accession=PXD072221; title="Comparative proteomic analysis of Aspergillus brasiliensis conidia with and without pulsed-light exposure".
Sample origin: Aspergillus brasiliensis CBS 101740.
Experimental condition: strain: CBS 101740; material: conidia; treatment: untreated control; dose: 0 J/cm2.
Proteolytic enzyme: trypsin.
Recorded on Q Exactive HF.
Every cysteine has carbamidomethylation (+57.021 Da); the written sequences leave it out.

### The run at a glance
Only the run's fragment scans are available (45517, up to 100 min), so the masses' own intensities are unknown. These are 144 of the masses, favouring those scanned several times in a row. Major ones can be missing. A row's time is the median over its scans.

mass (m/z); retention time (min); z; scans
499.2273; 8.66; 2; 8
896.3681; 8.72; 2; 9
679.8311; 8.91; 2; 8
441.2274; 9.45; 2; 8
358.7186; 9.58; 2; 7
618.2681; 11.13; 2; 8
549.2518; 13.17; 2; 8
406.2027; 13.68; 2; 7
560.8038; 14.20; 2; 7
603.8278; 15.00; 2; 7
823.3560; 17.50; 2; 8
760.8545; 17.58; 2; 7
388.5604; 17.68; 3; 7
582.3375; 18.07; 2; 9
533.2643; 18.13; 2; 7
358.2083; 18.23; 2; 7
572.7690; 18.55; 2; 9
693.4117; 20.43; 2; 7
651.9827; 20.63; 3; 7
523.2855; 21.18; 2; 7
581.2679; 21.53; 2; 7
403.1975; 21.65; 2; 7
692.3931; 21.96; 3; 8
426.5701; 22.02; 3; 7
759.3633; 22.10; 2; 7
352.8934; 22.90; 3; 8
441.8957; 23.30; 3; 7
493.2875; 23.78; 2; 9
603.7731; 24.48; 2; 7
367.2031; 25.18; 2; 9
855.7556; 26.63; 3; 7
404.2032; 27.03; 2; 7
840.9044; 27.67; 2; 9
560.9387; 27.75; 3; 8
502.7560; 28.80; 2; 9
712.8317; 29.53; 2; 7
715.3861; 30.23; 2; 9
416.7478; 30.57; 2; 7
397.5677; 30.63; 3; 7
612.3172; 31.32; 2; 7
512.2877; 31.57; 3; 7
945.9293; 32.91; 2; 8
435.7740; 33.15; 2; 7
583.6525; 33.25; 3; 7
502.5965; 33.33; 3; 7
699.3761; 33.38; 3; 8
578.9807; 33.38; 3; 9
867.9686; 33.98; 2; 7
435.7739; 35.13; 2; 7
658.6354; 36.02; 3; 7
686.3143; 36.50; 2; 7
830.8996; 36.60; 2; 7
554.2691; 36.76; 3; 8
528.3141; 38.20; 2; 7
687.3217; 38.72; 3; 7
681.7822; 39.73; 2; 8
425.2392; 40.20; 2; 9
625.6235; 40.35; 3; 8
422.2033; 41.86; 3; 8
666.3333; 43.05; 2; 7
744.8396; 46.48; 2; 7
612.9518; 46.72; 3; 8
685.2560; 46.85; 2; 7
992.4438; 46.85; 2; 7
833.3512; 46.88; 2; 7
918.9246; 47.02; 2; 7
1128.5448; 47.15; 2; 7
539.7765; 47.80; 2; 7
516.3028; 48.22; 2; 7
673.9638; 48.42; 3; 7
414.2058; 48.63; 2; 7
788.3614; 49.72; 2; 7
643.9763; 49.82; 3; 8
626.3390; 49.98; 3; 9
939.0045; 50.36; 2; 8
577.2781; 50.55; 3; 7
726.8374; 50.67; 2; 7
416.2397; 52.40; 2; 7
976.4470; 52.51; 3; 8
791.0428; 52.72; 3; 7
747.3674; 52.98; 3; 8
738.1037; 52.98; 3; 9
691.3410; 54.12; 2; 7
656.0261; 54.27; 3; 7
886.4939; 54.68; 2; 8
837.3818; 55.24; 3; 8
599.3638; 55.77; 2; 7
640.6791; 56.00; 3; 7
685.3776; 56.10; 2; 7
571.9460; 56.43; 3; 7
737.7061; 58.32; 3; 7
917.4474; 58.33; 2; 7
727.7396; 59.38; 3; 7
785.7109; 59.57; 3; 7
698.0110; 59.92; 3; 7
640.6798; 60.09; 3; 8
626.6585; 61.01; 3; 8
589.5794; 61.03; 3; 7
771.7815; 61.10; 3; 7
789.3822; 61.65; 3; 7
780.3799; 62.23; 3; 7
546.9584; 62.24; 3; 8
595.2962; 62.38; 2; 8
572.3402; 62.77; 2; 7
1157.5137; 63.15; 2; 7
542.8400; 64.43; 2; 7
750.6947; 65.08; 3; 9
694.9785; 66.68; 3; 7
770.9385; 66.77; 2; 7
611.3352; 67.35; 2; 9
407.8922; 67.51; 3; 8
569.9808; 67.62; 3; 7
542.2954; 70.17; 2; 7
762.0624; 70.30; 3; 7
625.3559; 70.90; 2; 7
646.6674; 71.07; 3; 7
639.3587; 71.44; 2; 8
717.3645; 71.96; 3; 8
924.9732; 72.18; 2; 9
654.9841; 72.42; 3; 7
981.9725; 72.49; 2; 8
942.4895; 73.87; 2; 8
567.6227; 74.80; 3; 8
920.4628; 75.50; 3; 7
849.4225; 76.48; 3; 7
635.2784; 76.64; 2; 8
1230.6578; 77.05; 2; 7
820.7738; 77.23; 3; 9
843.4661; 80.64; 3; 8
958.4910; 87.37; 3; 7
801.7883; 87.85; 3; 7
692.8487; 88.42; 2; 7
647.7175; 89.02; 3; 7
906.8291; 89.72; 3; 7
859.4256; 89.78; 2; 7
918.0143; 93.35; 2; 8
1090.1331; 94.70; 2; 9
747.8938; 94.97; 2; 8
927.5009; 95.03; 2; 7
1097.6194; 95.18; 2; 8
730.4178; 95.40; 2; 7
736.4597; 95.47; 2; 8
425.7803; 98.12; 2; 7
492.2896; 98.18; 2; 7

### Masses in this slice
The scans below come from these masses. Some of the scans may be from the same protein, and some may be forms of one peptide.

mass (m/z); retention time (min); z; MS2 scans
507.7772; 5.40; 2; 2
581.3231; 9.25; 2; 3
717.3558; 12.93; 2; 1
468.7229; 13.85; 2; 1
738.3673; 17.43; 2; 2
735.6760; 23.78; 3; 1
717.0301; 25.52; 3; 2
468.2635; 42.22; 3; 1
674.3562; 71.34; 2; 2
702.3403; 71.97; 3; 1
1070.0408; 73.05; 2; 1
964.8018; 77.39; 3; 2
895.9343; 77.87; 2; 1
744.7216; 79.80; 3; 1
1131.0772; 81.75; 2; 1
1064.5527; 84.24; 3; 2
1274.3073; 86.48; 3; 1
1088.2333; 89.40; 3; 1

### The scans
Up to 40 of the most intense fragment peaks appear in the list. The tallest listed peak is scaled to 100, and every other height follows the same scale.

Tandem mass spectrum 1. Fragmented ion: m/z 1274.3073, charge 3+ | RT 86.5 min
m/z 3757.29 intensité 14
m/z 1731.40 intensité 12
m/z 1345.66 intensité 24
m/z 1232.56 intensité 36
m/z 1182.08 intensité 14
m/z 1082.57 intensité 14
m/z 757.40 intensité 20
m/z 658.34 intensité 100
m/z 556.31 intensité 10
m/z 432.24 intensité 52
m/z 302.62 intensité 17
Ions assigned:
- y6, 658.34
- y4, 432.24
- y11, 1232.56
- y12, 1345.66
- y7, 757.40
- b21^2, 1182.08
First choice: TIM(+15.99)PEEM(+15.99)VQAFKPDYVAPLVALLCSDIVPEPSTK, weak, 60%

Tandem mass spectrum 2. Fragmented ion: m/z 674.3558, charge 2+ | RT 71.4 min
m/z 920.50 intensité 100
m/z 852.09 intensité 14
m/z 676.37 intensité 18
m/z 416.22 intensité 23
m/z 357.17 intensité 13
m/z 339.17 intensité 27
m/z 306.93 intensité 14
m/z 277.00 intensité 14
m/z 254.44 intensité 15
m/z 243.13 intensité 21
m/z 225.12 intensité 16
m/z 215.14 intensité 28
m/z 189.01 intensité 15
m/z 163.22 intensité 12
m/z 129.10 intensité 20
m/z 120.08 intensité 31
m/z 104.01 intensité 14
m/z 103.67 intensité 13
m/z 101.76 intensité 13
Ions assigned:
- y8, 920.50
- immonium F, 120.08
- a2, 215.14
- b3-H2O, 339.17
- y4, 416.22
- b2, 243.13
- y6, 676.37
- b2-H2O, 225.12
- b3, 357.17
First choice: ELNAPFIFPGSR, strong, 90%

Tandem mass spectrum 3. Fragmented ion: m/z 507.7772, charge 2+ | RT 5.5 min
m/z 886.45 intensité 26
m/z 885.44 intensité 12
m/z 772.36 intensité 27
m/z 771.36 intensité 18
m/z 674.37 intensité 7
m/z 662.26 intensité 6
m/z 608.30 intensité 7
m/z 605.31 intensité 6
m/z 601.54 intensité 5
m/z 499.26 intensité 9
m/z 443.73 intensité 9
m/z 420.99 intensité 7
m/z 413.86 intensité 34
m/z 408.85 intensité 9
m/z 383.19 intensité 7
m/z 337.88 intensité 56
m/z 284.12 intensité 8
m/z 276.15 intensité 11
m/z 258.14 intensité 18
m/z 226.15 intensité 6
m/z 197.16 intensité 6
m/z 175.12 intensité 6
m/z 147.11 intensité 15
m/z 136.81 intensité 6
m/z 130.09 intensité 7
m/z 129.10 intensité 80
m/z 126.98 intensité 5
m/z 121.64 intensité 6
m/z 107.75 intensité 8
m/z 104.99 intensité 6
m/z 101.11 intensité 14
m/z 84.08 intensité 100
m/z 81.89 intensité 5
Ions assigned:
- immonium K-NH3, 84.08
- y1-H2O, 129.10
- y7-NH3, 772.36
- y8, 886.45
- y2-H2O, 258.14
- y1, 147.11
- a1, 101.11
- y2, 276.15
- y8^2, 443.73
- prec-NH3^2, 499.26
- internal PDA, 284.12
- internal PDAV, 383.19
- y1-NH3, 130.09
- y6, 674.37
- b2, 226.15
First choice: KPDAVVEEK, very strong, 99%

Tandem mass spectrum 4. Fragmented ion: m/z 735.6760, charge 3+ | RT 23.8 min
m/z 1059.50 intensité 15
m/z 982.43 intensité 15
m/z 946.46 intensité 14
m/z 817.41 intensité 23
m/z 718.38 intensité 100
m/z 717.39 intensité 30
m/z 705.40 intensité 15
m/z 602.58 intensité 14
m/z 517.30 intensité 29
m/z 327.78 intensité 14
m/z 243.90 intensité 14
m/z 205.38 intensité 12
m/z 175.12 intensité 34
Ions assigned:
- y1, 175.12
- y7, 817.41
- b9, 1059.50
- y17^2, 982.43
- y8, 946.46
First choice: KLTVEDEEDEAENEEAAKR, strong, 90%

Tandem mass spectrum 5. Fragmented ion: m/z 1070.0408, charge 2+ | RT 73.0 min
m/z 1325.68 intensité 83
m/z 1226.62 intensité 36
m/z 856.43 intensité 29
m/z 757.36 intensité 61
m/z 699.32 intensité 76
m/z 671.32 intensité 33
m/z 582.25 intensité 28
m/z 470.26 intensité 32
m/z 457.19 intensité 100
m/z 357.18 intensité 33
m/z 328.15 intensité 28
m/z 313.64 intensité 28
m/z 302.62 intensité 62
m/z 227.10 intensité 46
Ions assigned:
- internal PTEE, 457.19
- b13, 1325.68
- y6-H2O, 699.32
- y13^2, 757.36
- y2-H2O, 227.10
- b12, 1226.62
- b4, 357.18
- b5, 470.26
- internal PTE, 328.15
First choice: VADAIVGKDLEDVPTEELEP, strong, 90%

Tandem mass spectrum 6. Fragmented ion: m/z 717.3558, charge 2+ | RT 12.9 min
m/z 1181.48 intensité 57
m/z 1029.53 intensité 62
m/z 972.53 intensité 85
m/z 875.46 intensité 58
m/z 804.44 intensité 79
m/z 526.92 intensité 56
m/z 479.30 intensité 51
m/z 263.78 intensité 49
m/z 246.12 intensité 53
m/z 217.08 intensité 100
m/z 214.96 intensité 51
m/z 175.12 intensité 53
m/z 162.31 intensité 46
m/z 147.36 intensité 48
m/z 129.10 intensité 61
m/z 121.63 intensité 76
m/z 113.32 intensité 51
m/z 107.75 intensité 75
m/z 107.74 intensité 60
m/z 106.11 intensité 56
Ions assigned:
- b2, 217.08
- y8, 972.53
- y6, 804.44
- y9, 1029.53
- y1-H2O, 129.10
- y7, 875.46
First choice: SETSGPAFEQRPK, strong, 90%

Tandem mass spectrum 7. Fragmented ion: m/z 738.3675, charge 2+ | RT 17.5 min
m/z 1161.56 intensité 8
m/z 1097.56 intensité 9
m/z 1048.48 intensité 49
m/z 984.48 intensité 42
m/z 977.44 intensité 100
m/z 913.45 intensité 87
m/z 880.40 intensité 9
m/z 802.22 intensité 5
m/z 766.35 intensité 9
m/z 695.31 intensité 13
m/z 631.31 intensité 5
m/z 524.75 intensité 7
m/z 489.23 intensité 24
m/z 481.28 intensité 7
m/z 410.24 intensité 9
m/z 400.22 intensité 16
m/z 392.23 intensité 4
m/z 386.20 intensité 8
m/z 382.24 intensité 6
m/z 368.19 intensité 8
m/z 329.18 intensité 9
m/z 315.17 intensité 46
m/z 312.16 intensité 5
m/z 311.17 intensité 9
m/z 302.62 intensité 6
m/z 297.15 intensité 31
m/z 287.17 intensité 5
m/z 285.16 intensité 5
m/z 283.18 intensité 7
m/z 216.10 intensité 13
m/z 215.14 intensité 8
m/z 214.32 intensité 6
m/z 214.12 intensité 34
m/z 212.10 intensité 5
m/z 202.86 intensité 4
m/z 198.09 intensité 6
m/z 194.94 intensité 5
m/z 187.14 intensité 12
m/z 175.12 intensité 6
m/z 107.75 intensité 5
Ions assigned:
- y9, 977.44
- y9-CH4SO, 913.45
- y10, 1048.48
- b3, 315.17
- y10-CH4SO, 984.48
- b2, 214.12
- b3-H2O, 297.15
- y9^2, 489.23
- internal NTIA, 400.22
- y6, 695.31
- internal NT, 216.10
- internal TI-CO, 187.14
- y7, 766.35
- y8, 880.40
- internal NTI, 329.18
- b4-H2O, 410.24
- internal NTI-H2O, 311.17
- internal TI, 215.14
- y11, 1161.56
- y10^2, 524.75
- b5-H2O, 481.28
- y1, 175.12
- internal NT-H2O, 198.09
- internal PN, 212.10
- a3, 287.17
First choice: VNTIAPNAGTNM(+15.99)TR, very strong, 99%

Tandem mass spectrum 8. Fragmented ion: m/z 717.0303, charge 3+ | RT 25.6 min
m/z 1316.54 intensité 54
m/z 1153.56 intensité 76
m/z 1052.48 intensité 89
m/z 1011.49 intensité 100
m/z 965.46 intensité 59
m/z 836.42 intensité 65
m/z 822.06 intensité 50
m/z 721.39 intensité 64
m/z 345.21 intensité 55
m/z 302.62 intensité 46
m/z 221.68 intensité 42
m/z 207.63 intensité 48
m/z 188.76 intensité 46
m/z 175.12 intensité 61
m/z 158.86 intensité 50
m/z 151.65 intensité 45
Ions assigned:
- y9, 1052.48
- y10, 1153.56
- y7, 836.42
- y6, 721.39
- y1, 175.12
- y8, 965.46
First choice: KPDAVVEEKTSEDQAALYR, strong, 90%

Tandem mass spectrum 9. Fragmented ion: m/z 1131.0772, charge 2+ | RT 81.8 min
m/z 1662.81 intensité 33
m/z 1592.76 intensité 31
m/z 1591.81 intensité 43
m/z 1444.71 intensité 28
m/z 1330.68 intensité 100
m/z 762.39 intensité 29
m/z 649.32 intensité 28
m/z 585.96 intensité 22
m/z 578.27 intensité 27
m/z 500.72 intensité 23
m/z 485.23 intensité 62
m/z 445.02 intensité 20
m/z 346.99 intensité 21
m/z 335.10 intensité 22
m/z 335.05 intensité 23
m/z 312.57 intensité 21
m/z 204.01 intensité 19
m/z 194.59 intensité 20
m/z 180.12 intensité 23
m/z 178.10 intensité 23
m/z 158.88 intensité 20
Ions assigned:
- y14, 1330.68
- b5, 485.23
- y16, 1591.81
- y17, 1662.81
- y8, 762.39
- y7, 649.32
- y15, 1444.71
- y6, 578.27
First choice: DAINAIAFNPAAETVLATGSADK as its M+1 isotope, strong, 90%

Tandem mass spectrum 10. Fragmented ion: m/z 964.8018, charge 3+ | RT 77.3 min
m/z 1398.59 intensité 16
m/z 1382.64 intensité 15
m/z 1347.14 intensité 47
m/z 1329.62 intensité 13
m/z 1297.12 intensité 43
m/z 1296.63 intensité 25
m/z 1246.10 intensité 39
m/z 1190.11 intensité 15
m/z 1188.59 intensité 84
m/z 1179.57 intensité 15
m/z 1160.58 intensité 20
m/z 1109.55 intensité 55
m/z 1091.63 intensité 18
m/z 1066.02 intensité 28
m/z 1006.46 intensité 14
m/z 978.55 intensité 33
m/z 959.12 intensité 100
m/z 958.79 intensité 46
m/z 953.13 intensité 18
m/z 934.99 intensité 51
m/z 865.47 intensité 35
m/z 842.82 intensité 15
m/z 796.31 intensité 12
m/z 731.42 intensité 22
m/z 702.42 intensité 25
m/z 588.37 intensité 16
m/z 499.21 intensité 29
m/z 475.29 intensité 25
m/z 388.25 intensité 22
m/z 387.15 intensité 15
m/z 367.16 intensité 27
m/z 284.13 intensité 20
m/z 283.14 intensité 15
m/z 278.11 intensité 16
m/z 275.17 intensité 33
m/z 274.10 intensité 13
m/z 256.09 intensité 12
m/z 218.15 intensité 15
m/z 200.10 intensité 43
Ions assigned:
- prec-NH3^3, 959.12
- y21^2, 1188.59
- y19^2, 1109.55
- y16^2, 934.99
- y24^2, 1347.14
- prec-H2O^3, 958.79
- b2, 200.10
- y22^2, 1246.10
- y8, 865.47
- y9, 978.55
- y3, 275.17
- b5-H2O, 499.21
- y18^2, 1066.02
- y5, 475.29
- y23^2, 1296.63
- y7, 702.42
- y13^2, 731.42
- y4, 388.25
- b3-NH3, 284.13
- y10, 1091.63
- internal YN, 278.11
- y6, 588.37
- b15-H2O^2, 842.82
- y25^2, 1382.64
- b3-H2O, 283.14
- y21-H2O^2, 1179.57
- y2, 218.15
- b24-NH3^2, 1329.62
- internal TDG, 274.10
First choice: QATTDGTSFDYEDRDVILYNLSLGAK, very strong, 99%

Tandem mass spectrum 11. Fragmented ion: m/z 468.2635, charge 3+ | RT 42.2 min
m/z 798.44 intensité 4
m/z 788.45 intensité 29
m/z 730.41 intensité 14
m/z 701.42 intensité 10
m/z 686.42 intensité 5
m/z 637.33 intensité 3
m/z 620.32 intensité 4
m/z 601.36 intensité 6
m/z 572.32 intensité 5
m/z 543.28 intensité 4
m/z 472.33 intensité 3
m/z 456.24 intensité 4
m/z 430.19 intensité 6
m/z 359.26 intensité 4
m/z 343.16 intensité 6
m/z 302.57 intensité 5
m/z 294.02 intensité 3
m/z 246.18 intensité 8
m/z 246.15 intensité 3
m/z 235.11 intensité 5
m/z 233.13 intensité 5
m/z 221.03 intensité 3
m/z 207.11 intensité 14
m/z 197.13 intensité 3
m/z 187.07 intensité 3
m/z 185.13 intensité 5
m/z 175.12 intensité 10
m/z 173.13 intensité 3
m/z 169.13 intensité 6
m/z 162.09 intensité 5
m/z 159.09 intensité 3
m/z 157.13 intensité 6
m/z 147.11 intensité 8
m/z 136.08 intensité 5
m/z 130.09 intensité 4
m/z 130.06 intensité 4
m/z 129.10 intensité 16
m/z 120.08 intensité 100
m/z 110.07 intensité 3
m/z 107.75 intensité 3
Ions assigned: no ion series assigned
First choice: no reliable match

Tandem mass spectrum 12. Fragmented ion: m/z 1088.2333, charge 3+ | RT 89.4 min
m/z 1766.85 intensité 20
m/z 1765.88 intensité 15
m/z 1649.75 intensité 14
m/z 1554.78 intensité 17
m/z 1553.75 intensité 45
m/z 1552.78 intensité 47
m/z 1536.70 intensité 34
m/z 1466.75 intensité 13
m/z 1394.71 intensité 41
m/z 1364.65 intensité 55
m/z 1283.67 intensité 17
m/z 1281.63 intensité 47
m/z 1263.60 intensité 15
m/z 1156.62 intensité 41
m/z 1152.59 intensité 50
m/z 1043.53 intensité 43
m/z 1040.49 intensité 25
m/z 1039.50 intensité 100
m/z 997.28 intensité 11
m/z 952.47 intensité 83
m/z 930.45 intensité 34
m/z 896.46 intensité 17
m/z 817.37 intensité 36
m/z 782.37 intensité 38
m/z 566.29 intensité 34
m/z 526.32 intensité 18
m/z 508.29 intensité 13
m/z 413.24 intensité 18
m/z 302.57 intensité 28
Ions assigned:
- y9, 1039.50
- y8, 952.47
- y10, 1152.59
- y11, 1281.63
- y14, 1552.78
- b9, 1043.53
- y12, 1394.71
- b10, 1156.62
- y6, 782.37
- b7, 817.37
- b8, 930.45
- y4, 566.29
- y17, 1765.88
- y11-H2O, 1263.60
First choice: KPDDDFVLLINNLGGVSALELSGITDEVYR, strong, 90%
Another precursor seems to contribute: AILDLIGDPEELWSDYGIR [z=2] - b4 413.24, y4 508.29, b5 526.32, y11 1364.65, y13 1536.70

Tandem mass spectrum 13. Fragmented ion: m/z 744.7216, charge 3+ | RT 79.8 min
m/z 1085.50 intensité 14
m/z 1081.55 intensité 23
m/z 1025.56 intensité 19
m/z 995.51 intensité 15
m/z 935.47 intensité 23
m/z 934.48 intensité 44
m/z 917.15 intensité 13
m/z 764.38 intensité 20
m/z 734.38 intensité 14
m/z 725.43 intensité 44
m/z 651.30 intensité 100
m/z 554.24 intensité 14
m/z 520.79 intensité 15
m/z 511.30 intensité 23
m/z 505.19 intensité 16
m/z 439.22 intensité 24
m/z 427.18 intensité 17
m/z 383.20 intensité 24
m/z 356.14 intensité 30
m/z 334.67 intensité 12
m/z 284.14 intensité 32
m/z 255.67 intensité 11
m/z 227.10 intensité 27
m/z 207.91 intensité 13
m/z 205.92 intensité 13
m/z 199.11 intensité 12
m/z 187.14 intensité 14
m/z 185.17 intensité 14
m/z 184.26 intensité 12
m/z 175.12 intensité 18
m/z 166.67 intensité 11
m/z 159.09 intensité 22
Ions assigned:
- y5, 651.30
- b6, 725.43
- y8, 934.48
- internal PW, 284.14
- internal PEE, 356.14
- internal PE, 227.10
- internal PWV, 383.20
- y3, 439.22
- y9, 1081.55
- immonium W, 159.09
- y6, 764.38
- internal PEEA, 427.18
- internal PDYE, 505.19
- y4, 554.24
- a2, 187.14
- internal PE-CO, 199.11
First choice: TLKPWVPEEAFGLLPDYEK, strong, 90%

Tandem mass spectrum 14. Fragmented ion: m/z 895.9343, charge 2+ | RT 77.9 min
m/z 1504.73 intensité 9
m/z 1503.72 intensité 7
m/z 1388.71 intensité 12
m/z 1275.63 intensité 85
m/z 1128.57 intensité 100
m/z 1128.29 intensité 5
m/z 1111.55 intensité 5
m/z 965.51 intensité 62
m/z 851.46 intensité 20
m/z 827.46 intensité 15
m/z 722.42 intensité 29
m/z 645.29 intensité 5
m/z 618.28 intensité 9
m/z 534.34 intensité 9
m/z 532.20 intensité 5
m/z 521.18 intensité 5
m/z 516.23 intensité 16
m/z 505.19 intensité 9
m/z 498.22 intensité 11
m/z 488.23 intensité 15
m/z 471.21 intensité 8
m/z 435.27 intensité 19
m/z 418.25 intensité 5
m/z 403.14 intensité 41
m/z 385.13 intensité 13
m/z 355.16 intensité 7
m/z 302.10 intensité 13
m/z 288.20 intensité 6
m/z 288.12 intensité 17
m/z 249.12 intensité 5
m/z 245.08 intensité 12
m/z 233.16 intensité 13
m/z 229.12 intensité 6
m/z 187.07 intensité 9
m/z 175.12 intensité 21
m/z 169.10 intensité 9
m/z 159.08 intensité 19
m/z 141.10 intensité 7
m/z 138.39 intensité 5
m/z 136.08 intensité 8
Ions assigned:
- y9, 1128.57
- y10, 1275.63
- y8, 965.51
- b4, 403.14
- y6, 722.42
- y1, 175.12
- y7, 851.46
- y3, 435.27
- b2, 159.08
- b3, 288.12
- b5, 516.23
- a5, 488.23
- internal GED, 302.10
- b4-H2O, 385.13
- y11, 1388.71
- internal ED, 245.08
- b5-H2O, 498.22
- internal GE, 187.07
- y4, 534.34
- immonium Y, 136.08
- internal DL, 229.12
- y2, 288.20
- b6-H2O, 645.29
- y3-NH3, 418.25
- y9-NH3, 1111.55
First choice: TGEDLFYNESTVFIR, very strong, 99%

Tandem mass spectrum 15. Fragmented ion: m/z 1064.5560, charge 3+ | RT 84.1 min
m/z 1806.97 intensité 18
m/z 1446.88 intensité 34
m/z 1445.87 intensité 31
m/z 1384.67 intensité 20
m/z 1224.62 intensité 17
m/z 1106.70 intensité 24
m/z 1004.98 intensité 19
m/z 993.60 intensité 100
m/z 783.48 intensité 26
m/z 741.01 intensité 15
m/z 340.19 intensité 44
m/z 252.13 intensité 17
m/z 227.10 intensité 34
Ions assigned:
- y9, 993.60
- internal PEL, 340.19
- y13 M+1, 1446.88
- internal PE, 227.10
- y13, 1445.87
- y7, 783.48
- y10, 1106.70
First choice: LGAGDQGIM(+15.99)FGYATDETPELLPLTVVLSHK as its M+3 isotope, weak, 60%

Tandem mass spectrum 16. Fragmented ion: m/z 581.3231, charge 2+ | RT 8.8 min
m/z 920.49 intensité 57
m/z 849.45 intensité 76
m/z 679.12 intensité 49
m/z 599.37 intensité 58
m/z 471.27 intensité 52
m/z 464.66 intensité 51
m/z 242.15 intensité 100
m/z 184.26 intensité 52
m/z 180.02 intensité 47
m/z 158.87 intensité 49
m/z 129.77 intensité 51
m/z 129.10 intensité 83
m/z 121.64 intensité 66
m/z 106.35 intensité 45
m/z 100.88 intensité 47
Ions assigned:
- b3, 242.15
- y7, 849.45
- y5, 599.37
- y8, 920.49
- y4, 471.27
First choice: AAVASYKAPQR, strong, 90%

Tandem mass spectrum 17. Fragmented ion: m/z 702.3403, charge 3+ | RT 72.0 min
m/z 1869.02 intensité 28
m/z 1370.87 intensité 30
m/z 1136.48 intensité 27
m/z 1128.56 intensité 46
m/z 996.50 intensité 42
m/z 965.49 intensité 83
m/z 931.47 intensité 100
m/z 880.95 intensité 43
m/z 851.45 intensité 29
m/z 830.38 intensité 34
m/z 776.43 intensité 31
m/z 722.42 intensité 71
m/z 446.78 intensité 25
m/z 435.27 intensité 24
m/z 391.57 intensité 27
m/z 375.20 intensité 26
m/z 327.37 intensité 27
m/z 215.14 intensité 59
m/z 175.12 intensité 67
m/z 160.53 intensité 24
Compared with scan 14, the neutral mass is about 314.15 Da heavier. Shared peaks include scan 14's y1, y3, y6, y7, y8 and y9. Shifted by that mass: that scan's b5 to 830.38 (b8 here).
Ions assigned:
- y8, 965.49
- y6, 722.42
- y1, 175.12
- y9, 1128.56
- b8, 830.38
- y7, 851.45
- y3, 435.27
First choice: DAKTGEDLFYNESTVFIR, strong, 90%

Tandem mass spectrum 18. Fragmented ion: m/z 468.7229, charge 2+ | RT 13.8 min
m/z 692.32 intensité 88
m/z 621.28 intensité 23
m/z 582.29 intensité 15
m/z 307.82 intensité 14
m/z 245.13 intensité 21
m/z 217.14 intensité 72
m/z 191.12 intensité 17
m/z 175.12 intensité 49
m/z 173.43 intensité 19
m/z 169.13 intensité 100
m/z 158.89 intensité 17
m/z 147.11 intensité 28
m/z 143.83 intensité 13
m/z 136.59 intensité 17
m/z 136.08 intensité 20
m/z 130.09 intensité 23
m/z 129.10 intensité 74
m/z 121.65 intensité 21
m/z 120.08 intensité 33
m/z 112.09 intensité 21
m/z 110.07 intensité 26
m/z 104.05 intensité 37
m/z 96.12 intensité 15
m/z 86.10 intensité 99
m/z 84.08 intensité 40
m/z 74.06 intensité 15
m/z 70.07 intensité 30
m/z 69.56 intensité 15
Ions assigned:
- immonium L/I, 86.10
- y6, 692.32
- a2, 217.14
- y1, 175.12
- immonium M, 104.05
- y5, 621.28
- b2, 245.13
- immonium R-NH3, 112.09
First choice: IMANMSNR, strong, 90%

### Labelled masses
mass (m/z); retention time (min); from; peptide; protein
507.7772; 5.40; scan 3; KPDAVVEEK; Peroxisomal hydratase-dehydrogenase-epimerase (A0A1L9UYQ0)
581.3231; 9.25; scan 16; AAVASYKAPQR; Peroxisomal hydratase-dehydrogenase-epimerase (A0A1L9UYQ0)
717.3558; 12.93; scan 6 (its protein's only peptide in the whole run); SETSGPAFEQRPK; Nucleoporin NUP37 (A0A1L9V354) (rests on one peptide)
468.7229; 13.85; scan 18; IMANMSNR; Peroxisomal hydratase-dehydrogenase-epimerase (A0A1L9UYQ0)
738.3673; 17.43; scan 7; VNTIAPNAGTNM(+15.99)TR; Peroxisomal hydratase-dehydrogenase-epimerase (A0A1L9UYQ0)
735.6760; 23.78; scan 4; KLTVEDEEDEAENEEAAKR; Histone acetyltransferase type B catalytic subunit (A0A1L9UXG9)
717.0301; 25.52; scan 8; KPDAVVEEKTSEDQAALYR; Peroxisomal hydratase-dehydrogenase-epimerase (A0A1L9UYQ0)
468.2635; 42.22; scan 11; not assigned; -
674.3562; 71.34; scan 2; ELNAPFIFPGSR; PRISE-like Rossmann-fold domain-containing protein (A0A1L9UXZ7)
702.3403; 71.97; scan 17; DAKTGEDLFYNESTVFIR; Peroxisomal hydratase-dehydrogenase-epimerase (A0A1L9UYQ0)
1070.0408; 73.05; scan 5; VADAIVGKDLEDVPTEELEP; Histone acetyltransferase type B subunit 2 (A0A1L9UCN1)
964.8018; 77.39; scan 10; QATTDGTSFDYEDRDVILYNLSLGAK; Peroxisomal hydratase-dehydrogenase-epimerase (A0A1L9UYQ0)
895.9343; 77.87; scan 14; TGEDLFYNESTVFIR; Peroxisomal hydratase-dehydrogenase-epimerase (A0A1L9UYQ0)
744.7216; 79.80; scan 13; TLKPWVPEEAFGLLPDYEK; Histone acetyltransferase type B catalytic subunit (A0A1L9UXG9)
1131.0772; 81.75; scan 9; DAINAIAFNPAAETVLATGSADK as its M+1 isotope; Histone acetyltransferase type B subunit 2 (A0A1L9UCN1)
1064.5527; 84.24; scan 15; LGAGDQGIM(+15.99)FGYATDETPELLPLTVVLSHK as its M+3 isotope (uncertain); S-adenosylmethionine synthase (A0A1L9UQK8), if the peptide is right
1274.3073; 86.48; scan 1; TIM(+15.99)PEEM(+15.99)VQAFKPDYVAPLVALLCSDIVPEPSTK (uncertain); Peroxisomal hydratase-dehydrogenase-epimerase (A0A1L9UYQ0), if the peptide is right
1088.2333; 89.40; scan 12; KPDDDFVLLINNLGGVSALELSGITDEVYR; Dihydroxyacetone kinase (A0A1L9V059)

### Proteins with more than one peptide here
- Scans 3, 7, 8, 10, 14, 16, 17 and 18: 8 peptides of Peroxisomal hydratase-dehydrogenase-epimerase (ASPBRDRAFT_36029, A0A1L9UYQ0). These scans cover residues 482-495, 591-598, 618-643, 735-752 and 770-799 of its 901 residues. Scan 1 may belong here too.
- Scans 4 and 13: 2 peptides of Histone acetyltransferase type B catalytic subunit (ASPBRDRAFT_406124, A0A1L9UXG9). These scans cover residues 90-108 and 484-502 of its 505 residues.
- Scans 5 and 9: 2 peptides of Histone acetyltransferase type B subunit 2 (ASPBRDRAFT_45728, A0A1L9UCN1). These scans cover residues 287-309 and 417-436 of its 436 residues.